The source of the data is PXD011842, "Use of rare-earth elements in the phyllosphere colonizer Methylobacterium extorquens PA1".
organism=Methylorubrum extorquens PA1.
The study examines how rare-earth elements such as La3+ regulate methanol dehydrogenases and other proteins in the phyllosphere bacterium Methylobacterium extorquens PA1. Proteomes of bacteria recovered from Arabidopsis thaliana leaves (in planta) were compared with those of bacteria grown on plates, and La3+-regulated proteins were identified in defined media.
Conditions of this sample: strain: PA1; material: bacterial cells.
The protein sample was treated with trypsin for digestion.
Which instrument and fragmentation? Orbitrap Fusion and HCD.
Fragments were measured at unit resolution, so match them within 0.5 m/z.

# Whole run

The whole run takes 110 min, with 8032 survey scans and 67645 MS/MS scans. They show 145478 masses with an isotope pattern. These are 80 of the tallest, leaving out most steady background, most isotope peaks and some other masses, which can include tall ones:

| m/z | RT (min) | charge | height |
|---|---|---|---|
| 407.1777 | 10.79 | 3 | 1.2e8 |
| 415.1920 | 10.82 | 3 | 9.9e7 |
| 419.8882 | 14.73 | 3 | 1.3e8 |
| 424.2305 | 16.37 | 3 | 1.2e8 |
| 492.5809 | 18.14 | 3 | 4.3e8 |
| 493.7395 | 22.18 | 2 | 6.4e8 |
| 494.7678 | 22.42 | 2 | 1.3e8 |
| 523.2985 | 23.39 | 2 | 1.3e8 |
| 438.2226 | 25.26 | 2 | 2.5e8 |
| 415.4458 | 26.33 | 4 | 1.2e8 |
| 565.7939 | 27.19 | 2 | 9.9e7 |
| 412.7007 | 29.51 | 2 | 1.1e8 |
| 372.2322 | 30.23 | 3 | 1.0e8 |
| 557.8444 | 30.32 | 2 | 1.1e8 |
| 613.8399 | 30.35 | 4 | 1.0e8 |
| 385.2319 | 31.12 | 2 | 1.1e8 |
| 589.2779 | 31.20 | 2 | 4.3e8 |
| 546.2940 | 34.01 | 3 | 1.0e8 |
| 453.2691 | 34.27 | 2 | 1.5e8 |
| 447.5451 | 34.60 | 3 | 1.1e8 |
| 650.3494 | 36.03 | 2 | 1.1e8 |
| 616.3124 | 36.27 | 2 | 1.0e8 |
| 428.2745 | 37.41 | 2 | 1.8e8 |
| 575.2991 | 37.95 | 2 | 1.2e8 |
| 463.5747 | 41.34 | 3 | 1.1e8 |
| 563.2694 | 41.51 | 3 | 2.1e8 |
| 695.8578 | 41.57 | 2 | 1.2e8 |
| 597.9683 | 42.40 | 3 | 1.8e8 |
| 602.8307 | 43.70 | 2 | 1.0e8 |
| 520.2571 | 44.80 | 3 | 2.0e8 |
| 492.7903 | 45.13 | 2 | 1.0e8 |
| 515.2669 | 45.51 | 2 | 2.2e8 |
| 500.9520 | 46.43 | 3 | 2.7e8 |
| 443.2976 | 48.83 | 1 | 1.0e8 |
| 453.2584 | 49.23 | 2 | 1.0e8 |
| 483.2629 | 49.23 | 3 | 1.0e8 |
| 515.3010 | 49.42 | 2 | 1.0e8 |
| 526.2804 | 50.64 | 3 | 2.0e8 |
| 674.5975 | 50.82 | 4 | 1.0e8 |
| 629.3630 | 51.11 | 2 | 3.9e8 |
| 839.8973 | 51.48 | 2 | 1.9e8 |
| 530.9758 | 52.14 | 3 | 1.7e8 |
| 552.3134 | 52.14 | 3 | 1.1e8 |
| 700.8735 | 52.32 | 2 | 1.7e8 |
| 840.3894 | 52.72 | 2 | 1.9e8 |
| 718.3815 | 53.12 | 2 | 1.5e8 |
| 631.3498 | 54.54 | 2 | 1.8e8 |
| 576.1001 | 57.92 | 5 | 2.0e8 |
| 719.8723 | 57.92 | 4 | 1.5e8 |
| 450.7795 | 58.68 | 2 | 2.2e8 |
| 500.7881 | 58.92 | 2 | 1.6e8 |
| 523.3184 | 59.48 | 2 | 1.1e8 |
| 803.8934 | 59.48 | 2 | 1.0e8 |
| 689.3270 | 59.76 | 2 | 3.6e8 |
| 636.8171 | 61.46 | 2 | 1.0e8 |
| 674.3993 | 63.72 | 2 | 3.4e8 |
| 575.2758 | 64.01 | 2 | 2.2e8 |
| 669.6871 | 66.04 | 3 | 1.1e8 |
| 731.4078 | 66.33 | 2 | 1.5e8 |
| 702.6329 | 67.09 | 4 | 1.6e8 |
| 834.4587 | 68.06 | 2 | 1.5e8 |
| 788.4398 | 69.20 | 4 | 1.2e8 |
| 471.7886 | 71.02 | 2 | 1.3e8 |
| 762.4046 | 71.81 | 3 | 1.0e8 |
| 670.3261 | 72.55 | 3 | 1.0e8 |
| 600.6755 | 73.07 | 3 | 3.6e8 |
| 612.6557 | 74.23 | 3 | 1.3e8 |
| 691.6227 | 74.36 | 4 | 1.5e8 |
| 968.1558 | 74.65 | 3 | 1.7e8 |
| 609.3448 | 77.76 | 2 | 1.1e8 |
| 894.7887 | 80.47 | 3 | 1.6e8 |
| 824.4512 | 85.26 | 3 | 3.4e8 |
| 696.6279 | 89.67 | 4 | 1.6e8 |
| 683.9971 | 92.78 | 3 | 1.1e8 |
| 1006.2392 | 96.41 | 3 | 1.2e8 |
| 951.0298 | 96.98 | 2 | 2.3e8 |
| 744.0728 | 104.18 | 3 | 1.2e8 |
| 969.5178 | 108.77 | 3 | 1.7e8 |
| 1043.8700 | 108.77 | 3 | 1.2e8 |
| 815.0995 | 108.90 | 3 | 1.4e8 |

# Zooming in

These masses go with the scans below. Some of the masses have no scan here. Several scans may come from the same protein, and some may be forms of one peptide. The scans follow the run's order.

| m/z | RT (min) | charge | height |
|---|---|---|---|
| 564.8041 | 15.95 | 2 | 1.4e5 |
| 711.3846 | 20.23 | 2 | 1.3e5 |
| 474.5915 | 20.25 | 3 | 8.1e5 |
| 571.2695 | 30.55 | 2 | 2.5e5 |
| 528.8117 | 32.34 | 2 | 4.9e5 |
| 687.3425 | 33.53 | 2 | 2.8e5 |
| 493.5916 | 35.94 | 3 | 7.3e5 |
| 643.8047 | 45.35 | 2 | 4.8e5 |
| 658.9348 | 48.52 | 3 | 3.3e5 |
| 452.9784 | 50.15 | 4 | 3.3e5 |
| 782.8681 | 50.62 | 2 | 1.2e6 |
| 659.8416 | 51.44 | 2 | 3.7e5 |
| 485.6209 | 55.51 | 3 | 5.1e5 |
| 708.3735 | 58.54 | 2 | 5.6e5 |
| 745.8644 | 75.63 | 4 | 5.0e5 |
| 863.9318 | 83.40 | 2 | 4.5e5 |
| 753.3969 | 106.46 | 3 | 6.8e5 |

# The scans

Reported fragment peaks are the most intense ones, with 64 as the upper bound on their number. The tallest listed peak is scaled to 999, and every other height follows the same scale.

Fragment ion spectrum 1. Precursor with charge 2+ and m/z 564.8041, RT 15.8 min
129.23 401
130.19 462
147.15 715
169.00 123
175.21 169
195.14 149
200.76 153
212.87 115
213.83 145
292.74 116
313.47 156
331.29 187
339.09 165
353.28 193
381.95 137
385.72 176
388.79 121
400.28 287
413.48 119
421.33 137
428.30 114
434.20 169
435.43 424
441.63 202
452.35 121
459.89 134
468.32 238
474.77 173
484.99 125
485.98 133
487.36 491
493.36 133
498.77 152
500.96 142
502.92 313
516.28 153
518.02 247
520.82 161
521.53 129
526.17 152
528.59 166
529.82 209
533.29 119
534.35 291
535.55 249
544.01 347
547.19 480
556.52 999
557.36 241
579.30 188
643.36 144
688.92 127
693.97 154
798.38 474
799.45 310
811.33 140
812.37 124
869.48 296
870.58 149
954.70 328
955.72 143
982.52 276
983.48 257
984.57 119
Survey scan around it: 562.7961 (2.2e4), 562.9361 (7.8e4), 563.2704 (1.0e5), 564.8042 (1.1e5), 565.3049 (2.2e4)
Fragment ions: 147.15 y_1 | 331.29 y_3 | 798.38 b_8 | 869.48 b_9 | 435.43 b_9^2+ | 982.52 b_10 | 428.30 y_4-H2O | 129.23 a_1 | 799.45 b_8 isotope | 870.58 b_9 isotope
Leading candidate: RGGSEPVDAIK, 0.99
Protein: YgiQ family radical SAM protein (BK022_08585, A0A1S1P1X2, Methylorubrum extorquens)

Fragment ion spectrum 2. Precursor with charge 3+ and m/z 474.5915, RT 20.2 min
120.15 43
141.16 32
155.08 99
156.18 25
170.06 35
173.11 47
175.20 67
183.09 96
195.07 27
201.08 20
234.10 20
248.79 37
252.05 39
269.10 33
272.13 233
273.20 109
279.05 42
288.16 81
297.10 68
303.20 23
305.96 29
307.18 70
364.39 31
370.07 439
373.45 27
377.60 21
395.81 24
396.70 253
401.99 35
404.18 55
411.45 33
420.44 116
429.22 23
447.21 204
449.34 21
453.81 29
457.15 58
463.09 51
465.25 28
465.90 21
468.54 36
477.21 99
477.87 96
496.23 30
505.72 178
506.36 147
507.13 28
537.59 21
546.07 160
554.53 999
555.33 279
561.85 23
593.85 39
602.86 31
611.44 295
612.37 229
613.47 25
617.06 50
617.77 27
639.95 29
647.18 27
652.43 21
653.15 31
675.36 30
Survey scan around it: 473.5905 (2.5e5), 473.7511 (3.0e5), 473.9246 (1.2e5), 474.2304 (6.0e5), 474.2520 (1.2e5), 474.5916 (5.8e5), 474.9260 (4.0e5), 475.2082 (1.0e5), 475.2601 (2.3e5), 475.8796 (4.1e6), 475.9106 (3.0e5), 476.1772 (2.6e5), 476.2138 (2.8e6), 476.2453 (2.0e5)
Fragment ions: 175.20 y_1 | 303.20 y_2 | 420.44 y_7^2+ | 477.21 y_8^2+ | 505.72 y_9^2+ | 554.53 y_10^2+ | 370.07 y_10^3+ | 611.44 y_11^2+ | 201.08 b_2 | 183.09 b_2-H2O | 396.70 b_8-H2O^2+ | 173.11 a_2
Leading candidate: EANPGNARPLVQR, 0.99
Protein: YgiQ family radical SAM protein (BK022_08585, A0A1S1P1X2, Methylorubrum extorquens)

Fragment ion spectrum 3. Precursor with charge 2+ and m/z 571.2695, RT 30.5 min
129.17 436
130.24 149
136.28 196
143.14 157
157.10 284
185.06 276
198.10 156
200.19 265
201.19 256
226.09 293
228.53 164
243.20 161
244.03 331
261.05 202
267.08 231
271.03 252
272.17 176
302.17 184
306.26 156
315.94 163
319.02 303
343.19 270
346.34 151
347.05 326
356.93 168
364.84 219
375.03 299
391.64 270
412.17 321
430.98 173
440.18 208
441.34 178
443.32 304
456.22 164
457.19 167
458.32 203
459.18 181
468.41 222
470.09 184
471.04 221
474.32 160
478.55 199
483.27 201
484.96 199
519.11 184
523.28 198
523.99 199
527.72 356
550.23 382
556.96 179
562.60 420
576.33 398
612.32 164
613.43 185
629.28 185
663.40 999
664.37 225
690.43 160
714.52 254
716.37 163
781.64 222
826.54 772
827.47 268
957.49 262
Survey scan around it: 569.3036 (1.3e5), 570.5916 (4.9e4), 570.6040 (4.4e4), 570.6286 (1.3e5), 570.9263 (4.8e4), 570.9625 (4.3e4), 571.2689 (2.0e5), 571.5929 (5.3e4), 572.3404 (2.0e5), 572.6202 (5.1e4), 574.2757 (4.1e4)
Fragment ions: 576.33 y_6 | 663.40 y_7 | 826.54 y_8 | 957.49 y_9 | 527.72 y_10^2+ | 185.06 b_2 | 157.10 a_2 or y_1-H2O | 562.60 parent-H2O^2+ | 664.37 y_7 isotope | 827.47 y_8 isotope
Leading candidate: SPMYSGGISSR, 0.99
Protein: tRNA uridine 5-carboxymethylaminomethyl modification enzyme MnmG (mnmG, A0AAX3WLA8, Methylorubrum extorquens)

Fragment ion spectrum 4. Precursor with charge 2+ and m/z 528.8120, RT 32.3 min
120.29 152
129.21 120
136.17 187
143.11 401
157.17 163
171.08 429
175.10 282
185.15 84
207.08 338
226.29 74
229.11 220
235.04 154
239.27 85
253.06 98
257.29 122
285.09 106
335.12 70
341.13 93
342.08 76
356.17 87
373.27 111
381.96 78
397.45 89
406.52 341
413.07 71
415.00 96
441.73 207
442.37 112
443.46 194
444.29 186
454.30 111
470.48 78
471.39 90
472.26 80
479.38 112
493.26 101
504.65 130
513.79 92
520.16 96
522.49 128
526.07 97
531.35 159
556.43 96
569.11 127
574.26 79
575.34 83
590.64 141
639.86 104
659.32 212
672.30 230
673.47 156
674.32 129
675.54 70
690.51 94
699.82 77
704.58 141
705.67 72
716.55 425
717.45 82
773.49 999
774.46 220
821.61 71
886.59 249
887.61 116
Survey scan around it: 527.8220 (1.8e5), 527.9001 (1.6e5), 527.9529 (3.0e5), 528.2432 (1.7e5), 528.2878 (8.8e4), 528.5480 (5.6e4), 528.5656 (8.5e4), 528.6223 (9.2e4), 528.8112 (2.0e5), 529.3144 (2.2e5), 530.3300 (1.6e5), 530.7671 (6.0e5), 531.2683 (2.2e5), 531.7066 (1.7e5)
Fragment ions: 175.10 y_1 | 373.27 y_3 | 531.35 y_5 | 659.32 y_6 | 716.55 y_7 | 773.49 y_8 | 886.59 y_9 | 479.38 y_10^2+ | 171.08 b_2 | 341.13 b_4 | 157.17 y_1-H2O | 356.17 y_3-NH3 | 470.48 y_10-H2O^2+ | 143.11 a_2 | 717.45 y_7 isotope | 774.46 y_8 isotope | 887.61 y_9 isotope
Leading candidate: VAIGGQSAVVR, 0.99
Protein: Efflux RND transporter permease subunit (KEC54_07030, A0AAX3WIT2, Methylorubrum extorquens)

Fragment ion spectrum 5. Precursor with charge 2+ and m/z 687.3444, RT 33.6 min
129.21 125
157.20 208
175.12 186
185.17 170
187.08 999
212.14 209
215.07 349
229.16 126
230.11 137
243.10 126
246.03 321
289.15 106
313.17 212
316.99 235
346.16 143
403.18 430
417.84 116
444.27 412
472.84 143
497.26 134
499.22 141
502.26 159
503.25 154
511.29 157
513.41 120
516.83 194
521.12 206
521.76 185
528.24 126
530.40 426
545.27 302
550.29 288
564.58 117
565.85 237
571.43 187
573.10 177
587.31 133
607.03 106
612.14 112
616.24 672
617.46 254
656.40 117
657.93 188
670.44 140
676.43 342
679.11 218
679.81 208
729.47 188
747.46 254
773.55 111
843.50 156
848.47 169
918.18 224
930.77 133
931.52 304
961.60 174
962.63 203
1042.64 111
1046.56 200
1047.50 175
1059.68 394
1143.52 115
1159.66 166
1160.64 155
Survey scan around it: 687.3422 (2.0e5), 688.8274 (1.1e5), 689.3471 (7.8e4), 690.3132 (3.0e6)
Fragment ions: 175.12 y_1 | 289.15 y_2 | 346.16 y_3 | 403.18 y_4 | 502.26 y_5 | 616.24 y_6 | 729.47 y_7 | 843.50 y_8 | 1159.66 y_11 | 215.07 b_2 | 444.27 b_4 | 187.08 a_2
Leading candidate: TLNDSNLNVGGNR, 0.99
Protein: Efflux RND transporter permease subunit (KEC54_07030, A0AAX3WIT2, Methylorubrum extorquens)

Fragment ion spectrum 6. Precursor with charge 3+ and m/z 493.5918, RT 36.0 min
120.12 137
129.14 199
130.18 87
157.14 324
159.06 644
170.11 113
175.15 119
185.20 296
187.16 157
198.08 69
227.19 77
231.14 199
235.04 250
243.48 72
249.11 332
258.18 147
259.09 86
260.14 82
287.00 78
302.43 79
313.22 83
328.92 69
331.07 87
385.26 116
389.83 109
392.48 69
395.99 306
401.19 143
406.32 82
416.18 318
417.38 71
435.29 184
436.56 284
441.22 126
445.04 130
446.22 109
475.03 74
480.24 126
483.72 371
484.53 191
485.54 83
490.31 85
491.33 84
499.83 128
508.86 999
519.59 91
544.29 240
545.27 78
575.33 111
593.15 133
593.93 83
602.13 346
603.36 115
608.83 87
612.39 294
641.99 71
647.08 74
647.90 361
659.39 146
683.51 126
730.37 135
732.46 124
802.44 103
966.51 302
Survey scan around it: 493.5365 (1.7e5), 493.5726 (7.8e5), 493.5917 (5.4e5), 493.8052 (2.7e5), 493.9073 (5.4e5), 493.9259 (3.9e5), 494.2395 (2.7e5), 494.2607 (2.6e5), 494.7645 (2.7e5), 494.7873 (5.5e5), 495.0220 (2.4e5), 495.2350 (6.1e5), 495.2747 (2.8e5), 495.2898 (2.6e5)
Fragment ions: 175.15 y_1 | 490.31 y_4 | 302.43 y_5^2+ | 732.46 y_6 | 435.29 y_7^2+ | 966.51 y_8 | 483.72 y_8^2+ | 519.59 y_9^2+ | 389.83 y_10^3+ | 612.39 y_11^2+ | 647.90 y_12^2+ | 683.51 y_13^2+ | 185.20 b_2 | 313.22 b_4 | 157.14 a_2 or y_1-H2O
Leading candidate: LAAGEAPHELESVR, 0.99
Protein: YgiQ family radical SAM protein (BK022_08585, A0A1S1P1X2, Methylorubrum extorquens)

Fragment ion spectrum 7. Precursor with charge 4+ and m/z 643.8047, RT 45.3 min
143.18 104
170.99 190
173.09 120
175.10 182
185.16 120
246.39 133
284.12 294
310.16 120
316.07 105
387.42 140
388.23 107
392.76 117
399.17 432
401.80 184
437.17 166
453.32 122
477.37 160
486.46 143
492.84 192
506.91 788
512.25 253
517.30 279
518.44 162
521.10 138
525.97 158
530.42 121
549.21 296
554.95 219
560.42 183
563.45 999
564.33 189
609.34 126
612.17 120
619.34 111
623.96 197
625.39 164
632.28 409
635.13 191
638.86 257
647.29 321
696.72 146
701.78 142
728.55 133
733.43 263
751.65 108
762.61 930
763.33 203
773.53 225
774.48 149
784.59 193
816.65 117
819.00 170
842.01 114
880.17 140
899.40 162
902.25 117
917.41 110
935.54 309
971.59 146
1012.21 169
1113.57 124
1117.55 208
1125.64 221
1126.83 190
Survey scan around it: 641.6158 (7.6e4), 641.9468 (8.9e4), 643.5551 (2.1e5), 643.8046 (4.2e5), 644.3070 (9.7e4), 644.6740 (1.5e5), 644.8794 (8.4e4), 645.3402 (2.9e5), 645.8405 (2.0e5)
Fragment ions: 175.10 y_1 | 517.30 y_5 | 632.28 y_6 | 733.43 y_7 | 935.54 y_9 | 619.34 b_5 | 506.91 b_8^2+ | 1125.64 b_9 | 563.45 b_9^2+ | 647.29 b_11^2+ | 762.61 b_13^2+ | 819.00 b_14^2+ | 917.41 y_9-H2O | 1126.83 b_9 isotope
Leading candidate: RVPEHYTELPADDLDSTDEAAAR picked at isotope +1, 0.99
Protein: YgiQ family radical SAM protein (BK022_08585, A0A1S1P1X2, Methylorubrum extorquens)

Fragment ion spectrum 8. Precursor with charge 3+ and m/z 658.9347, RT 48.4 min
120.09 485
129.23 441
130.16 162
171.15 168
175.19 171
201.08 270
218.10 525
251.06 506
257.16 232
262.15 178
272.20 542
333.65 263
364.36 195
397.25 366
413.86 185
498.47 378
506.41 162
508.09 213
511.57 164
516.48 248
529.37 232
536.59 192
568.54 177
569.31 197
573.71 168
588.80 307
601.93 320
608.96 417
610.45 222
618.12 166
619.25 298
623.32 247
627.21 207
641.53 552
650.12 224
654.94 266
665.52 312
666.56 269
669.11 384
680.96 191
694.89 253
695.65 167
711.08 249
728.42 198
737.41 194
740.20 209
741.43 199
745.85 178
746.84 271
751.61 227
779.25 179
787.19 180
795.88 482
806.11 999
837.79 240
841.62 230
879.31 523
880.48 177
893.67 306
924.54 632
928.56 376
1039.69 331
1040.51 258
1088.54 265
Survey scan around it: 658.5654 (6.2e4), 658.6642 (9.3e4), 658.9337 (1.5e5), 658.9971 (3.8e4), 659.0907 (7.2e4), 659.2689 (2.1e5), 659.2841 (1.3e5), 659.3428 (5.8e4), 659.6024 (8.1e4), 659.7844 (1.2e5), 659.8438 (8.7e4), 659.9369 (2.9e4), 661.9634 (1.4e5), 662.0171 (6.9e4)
Fragment ions: 175.19 y_1 | 498.47 y_4 | 627.21 y_5 | 728.42 y_6 | 841.62 y_7 | 928.56 y_8 | 1088.54 y_9 | 669.11 y_11^2+ | 806.11 y_14^2+ | 879.31 y_15^2+ | 218.10 b_2 | 120.09 Imm-F
Leading candidate: GC(+57.02)FGGC(+57.02)TFC(+57.02)SITEHEGR, 0.99
Protein: YgiQ family radical SAM protein (BK022_08585, A0A1S1P1X2, Methylorubrum extorquens)

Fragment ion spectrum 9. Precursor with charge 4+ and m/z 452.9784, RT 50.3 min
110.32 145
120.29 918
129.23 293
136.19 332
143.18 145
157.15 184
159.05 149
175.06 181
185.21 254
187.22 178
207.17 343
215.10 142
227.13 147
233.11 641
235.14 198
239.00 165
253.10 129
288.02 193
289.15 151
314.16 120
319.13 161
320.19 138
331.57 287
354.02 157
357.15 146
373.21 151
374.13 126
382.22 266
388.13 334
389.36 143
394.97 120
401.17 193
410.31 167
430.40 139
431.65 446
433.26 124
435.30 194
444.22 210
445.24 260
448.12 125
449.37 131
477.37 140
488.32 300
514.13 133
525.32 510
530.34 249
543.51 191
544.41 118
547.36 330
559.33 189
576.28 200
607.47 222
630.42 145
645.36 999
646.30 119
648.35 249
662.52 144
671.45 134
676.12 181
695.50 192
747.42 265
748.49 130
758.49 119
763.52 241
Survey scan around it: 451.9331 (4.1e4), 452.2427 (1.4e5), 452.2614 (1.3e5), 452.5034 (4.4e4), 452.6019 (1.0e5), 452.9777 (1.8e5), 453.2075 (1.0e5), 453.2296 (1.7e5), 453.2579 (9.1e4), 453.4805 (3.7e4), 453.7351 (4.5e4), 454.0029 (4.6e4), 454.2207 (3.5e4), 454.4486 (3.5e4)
Fragment ions: 175.06 y_1 | 388.13 y_4 | 525.32 y_5 | 662.52 y_6 | 763.52 y_7 | 431.65 y_8^2+ | 488.32 y_9^2+ | 185.21 b_2 | 314.16 b_3 | 477.37 b_4 | 576.28 b_5 | 645.36 y_6-NH3 | 157.15 a_2 or y_1-H2O | 136.19 Imm-Y | 646.30 y_6-NH3 isotope
Leading candidate: SPEYVEELVTHHVGGR, 0.99
Protein: YgiQ family radical SAM protein (BK022_08585, A0A1S1P1X2, Methylorubrum extorquens)

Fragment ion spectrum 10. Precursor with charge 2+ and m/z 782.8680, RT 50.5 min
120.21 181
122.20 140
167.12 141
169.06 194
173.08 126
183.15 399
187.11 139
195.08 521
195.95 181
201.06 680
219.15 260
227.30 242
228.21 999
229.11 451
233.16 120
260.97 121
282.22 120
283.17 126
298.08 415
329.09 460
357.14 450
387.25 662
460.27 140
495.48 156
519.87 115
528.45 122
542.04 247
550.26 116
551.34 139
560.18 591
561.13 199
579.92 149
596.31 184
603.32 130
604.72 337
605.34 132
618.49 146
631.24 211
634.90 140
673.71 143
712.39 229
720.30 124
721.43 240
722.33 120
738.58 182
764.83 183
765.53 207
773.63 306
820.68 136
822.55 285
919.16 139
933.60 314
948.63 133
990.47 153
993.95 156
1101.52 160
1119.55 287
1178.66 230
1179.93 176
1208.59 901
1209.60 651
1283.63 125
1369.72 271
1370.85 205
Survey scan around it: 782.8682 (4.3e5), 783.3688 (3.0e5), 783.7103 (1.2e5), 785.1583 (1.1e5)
Fragment ions: 219.15 y_2 | 387.25 y_4 | 948.63 y_8 | 1208.59 y_10 | 604.72 y_10^2+ | 228.21 b_3 | 357.14 b_4 | 1178.66 b_10 | 738.58 b_13^2+ | 773.63 parent-H2O^2+ | 120.21 Imm-F | 1209.60 y_10 isotope
Leading candidate: GAVEPYFREEPAEA, 0.99
Protein: DUF3297 family protein (BK022_07320, A0A1S1P7L2, Methylorubrum extorquens)

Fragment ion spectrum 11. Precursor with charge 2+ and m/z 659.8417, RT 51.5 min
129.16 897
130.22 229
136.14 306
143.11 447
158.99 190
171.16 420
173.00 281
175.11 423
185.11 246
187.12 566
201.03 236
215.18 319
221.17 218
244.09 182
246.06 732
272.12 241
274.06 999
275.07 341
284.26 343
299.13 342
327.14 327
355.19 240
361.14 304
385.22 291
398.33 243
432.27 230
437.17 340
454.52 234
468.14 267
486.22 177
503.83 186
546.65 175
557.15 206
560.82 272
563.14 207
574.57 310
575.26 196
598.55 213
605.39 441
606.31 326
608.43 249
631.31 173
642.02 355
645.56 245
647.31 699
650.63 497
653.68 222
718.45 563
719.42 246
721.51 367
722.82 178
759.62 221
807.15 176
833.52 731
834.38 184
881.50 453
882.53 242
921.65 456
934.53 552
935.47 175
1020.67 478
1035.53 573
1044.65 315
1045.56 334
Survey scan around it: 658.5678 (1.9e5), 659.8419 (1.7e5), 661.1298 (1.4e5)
Fragment ions: 175.11 y_1 | 432.27 y_4 | 647.31 y_6 | 833.52 y_7 | 934.53 y_8 | 1035.53 y_9 | 631.31 y_11^2+ | 171.16 b_2 | 284.26 b_3 | 385.22 b_4 | 486.22 b_5 | 143.11 a_2 | 650.63 parent-H2O^2+ | 158.99 Imm-W | 834.38 y_7 isotope | 935.47 y_8 isotope
Leading candidate: GIITTWNTGAER, 0.99
Protein: histidine kinase (KEC54_07655, A0AAX3WJ83, Methylorubrum extorquens)

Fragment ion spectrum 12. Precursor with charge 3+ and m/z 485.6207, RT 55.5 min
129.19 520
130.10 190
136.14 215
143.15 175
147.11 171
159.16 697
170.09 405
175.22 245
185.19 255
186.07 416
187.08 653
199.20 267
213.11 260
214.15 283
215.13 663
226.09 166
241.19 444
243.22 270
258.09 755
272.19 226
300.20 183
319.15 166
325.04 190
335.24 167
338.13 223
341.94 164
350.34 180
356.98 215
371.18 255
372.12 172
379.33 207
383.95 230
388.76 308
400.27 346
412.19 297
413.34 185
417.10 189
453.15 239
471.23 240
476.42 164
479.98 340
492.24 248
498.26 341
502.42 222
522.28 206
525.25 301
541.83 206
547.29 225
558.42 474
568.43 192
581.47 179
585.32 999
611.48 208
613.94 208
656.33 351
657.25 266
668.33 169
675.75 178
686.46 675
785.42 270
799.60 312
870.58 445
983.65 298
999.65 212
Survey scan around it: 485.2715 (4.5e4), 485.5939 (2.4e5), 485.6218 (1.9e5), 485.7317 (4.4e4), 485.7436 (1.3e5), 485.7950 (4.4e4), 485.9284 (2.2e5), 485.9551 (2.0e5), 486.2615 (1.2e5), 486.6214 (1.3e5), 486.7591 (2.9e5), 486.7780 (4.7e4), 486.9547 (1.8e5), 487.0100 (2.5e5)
Fragment ions: 175.22 y_1 | 272.19 y_2 | 400.27 y_3 | 471.23 y_4 | 558.42 y_5 | 686.46 y_6 | 799.60 y_7 | 870.58 y_8 | 983.65 y_9 | 541.83 y_10^2+ | 656.33 b_6 | 258.09 a_2 | 585.32 b_5 or y_11^2+ | 479.98 parent-H2O^3+ | 159.16 Imm-W
Leading candidate: WVSVLALQSAKPR, 0.99
Protein: histidine kinase (KEC54_07655, A0AAX3WJ83, Methylorubrum extorquens)

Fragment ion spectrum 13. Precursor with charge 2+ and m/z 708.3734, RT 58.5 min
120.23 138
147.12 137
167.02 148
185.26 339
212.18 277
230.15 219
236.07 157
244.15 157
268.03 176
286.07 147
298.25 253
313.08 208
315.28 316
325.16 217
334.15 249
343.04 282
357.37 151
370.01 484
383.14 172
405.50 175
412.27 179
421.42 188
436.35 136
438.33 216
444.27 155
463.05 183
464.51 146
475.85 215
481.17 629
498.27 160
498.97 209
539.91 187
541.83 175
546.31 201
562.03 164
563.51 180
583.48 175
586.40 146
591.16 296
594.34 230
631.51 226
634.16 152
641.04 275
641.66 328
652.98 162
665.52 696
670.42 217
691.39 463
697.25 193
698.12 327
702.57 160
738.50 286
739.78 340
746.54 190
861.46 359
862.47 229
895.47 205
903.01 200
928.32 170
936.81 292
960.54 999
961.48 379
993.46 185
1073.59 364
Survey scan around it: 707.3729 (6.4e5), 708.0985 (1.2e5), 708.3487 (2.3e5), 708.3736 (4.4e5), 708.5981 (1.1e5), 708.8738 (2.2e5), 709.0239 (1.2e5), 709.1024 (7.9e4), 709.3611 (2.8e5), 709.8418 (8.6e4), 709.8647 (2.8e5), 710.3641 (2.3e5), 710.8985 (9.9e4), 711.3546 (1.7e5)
Fragment ions: 631.51 y_5 | 746.54 y_6 | 861.46 y_7 | 960.54 y_8 | 481.17 y_8^2+ | 1073.59 y_9 | 230.15 b_3 | 670.42 b_7 | 212.18 b_3-H2O | 325.16 b_4-H2O | 438.33 b_5-H2O | 315.28 a_4 | 862.47 y_7 isotope | 961.48 y_8 isotope
Leading candidate: GTALLVDDEEVVR, 0.99
Protein: histidine kinase (KEC54_07655, A0AAX3WJ83, Methylorubrum extorquens)

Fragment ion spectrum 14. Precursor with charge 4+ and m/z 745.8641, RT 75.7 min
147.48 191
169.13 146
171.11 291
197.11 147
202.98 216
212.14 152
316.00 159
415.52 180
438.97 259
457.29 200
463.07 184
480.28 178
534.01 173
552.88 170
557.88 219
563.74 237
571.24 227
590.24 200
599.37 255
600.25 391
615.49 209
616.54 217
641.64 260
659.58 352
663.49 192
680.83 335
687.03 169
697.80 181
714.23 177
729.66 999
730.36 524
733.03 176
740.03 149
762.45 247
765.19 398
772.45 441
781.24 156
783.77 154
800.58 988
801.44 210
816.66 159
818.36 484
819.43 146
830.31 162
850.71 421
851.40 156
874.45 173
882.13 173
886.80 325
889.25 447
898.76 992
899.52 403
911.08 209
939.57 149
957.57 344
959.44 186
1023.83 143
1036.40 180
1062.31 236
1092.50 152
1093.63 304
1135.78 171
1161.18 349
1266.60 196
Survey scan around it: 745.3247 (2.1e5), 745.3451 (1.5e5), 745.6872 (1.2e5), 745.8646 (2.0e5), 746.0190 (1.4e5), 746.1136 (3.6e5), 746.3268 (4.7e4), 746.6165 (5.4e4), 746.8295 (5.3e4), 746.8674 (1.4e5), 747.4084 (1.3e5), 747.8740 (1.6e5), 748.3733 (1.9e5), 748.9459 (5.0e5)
Fragment ions: 772.45 y_7 | 615.49 y_11^2+ | 680.83 y_12^2+ | 729.66 y_13^2+ | 765.19 y_14^2+ | 800.58 y_15^2+ | 898.76 y_17^2+ | 1092.50 y_20^2+ | 1161.18 y_21^2+ | 818.36 y_22^3+ | 851.40 y_23^3+ | 202.98 b_2 | 316.00 b_3 | 659.58 b_6 | 641.64 b_11^2+
Leading candidate: DSIIVMHDC(+57.02)LPVAAPMADRDPMQAGIR picked at isotope +1, 0.99
Protein: Class I SAM-dependent methyltransferase (KEC54_27085, A0AAX3WGZ1, Methylorubrum extorquens)

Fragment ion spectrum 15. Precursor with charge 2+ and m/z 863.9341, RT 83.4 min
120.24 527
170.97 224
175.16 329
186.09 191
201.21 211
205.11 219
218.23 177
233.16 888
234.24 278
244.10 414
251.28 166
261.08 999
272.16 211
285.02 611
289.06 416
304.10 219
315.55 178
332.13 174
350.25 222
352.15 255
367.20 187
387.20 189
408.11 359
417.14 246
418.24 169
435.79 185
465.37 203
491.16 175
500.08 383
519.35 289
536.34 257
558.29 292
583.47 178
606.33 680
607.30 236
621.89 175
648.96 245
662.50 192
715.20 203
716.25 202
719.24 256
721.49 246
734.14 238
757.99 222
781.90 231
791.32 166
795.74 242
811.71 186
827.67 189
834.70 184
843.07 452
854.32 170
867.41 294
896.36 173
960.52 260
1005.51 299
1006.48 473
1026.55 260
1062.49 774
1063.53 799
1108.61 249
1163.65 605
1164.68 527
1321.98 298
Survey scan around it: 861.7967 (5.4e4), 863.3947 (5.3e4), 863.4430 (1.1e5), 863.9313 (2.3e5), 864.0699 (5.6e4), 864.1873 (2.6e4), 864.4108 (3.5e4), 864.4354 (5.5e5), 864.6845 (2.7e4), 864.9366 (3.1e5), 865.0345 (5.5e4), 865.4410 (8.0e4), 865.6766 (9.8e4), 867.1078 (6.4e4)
Fragment ions: 175.16 y_1 | 289.06 y_2 | 519.35 y_4 | 606.33 y_5 | 721.49 y_6 | 1005.51 y_9 | 1062.49 y_10 | 1163.65 y_11 | 734.14 y_14^2+ | 261.08 b_2 | 408.11 b_3 | 465.37 b_4 | 1006.48 b_10 | 272.16 y_2-NH3 | 233.16 a_2 | 536.34 a_5 | 120.24 Imm-F | 607.30 y_5 isotope | 1164.68 y_11 isotope
Leading candidate: LFFGVTGGNLDSMVNR, 0.99
Protein: YgiQ family radical SAM protein (BK022_08585, A0A1S1P1X2, Methylorubrum extorquens)

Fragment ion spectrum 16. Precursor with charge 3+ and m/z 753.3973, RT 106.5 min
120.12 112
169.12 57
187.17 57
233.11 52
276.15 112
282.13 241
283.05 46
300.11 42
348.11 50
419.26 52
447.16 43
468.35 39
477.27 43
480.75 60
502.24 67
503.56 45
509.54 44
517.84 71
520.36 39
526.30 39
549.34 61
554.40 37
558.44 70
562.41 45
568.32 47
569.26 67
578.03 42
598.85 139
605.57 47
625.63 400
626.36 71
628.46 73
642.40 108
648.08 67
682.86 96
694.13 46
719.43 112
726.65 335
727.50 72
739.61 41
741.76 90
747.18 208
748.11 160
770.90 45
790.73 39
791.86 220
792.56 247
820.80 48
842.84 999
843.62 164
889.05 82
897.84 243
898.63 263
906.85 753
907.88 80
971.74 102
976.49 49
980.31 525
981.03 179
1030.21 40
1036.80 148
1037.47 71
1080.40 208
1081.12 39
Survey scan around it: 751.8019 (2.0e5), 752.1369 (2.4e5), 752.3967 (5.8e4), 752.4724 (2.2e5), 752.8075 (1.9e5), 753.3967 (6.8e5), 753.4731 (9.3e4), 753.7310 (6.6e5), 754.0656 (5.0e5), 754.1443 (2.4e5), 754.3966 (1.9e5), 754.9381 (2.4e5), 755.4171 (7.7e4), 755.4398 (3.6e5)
Fragment ions: 558.44 y_4 | 625.63 y_10^2+ | 682.86 y_11^2+ | 726.65 y_12^2+ | 791.86 y_13^2+ | 842.84 y_14^2+ | 906.85 y_15^2+ | 980.31 y_16^2+ | 1036.80 y_17^2+ | 1080.40 y_18^2+ | 187.17 b_2 | 300.11 b_3 | 447.16 b_4 | 628.46 b_11^2+ | 598.85 y_15-H2O^3+ | 169.12 b_2-H2O | 282.13 b_3-H2O | 120.12 Imm-F
Leading candidate: VSLFQTMSDVFFANLNLRR, 0.99
Protein: Class I SAM-dependent methyltransferase (KEC54_27085, A0AAX3WGZ1, Methylorubrum extorquens)

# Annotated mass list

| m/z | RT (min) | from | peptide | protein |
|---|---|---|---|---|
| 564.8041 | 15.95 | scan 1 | RGGSEPVDAIK | YgiQ family radical SAM protein (A0A1S1P1X2) |
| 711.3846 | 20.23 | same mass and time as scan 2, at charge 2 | EANPGNARPLVQR | YgiQ family radical SAM protein (A0A1S1P1X2) |
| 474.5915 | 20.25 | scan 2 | EANPGNARPLVQR | YgiQ family radical SAM protein (A0A1S1P1X2) |
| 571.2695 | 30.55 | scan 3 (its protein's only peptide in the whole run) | SPMYSGGISSR | mnmG (rests on one peptide) |
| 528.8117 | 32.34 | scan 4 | VAIGGQSAVVR | Efflux RND transporter permease subunit (A0AAX3WIT2) |
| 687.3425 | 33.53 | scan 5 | TLNDSNLNVGGNR | Efflux RND transporter permease subunit (A0AAX3WIT2) |
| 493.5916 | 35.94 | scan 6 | LAAGEAPHELESVR | YgiQ family radical SAM protein (A0A1S1P1X2) |
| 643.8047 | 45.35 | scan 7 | RVPEHYTELPADDLDSTDEAAAR picked at isotope +1 | YgiQ family radical SAM protein (A0A1S1P1X2) |
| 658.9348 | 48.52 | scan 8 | GC(+57.02)FGGC(+57.02)TFC(+57.02)SITEHEGR | YgiQ family radical SAM protein (A0A1S1P1X2) |
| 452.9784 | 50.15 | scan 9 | SPEYVEELVTHHVGGR | YgiQ family radical SAM protein (A0A1S1P1X2) |
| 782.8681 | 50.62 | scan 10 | GAVEPYFREEPAEA | DUF3297 family protein (A0A1S1P7L2) |
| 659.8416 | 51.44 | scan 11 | GIITTWNTGAER | histidine kinase (A0AAX3WJ83) |
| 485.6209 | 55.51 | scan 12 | WVSVLALQSAKPR | histidine kinase (A0AAX3WJ83) |
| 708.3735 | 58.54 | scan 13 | GTALLVDDEEVVR | histidine kinase (A0AAX3WJ83) |
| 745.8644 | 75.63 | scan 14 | DSIIVMHDC(+57.02)LPVAAPMADRDPMQAGIR picked at isotope +1 | Class I SAM-dependent methyltransferase (A0AAX3WGZ1) |
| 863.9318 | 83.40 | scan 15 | LFFGVTGGNLDSMVNR | YgiQ family radical SAM protein (A0A1S1P1X2) |
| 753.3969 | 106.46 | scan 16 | VSLFQTMSDVFFANLNLRR | Class I SAM-dependent methyltransferase (A0AAX3WGZ1) |

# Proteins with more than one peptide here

- Scans 1, 2, 6, 7, 8, 9 and 15: 7 peptides of YgiQ family radical SAM protein (BK022_08585, A0A1S1P1X2, Methylorubrum extorquens). These scans cover residues 105-120, 214-227, 234-256, 288-300, 356-372, 475-490 and 594-604 of its 688 residues.
- Scans 4 and 5: 2 peptides of Efflux RND transporter permease subunit (KEC54_07030, A0AAX3WIT2, Methylorubrum extorquens). These scans cover residues 205-228 of its 1056 residues.
- Scans 11, 12 and 13: 3 peptides of histidine kinase (KEC54_07655, A0AAX3WJ83, Methylorubrum extorquens). These scans cover residues 203-214, 602-614 and 1050-1062 of its 1164 residues.
- Scans 14 and 16: 2 peptides of Class I SAM-dependent methyltransferase (KEC54_27085, A0AAX3WGZ1, Methylorubrum extorquens). These scans cover residues 75-93 and 127-153 of its 263 residues.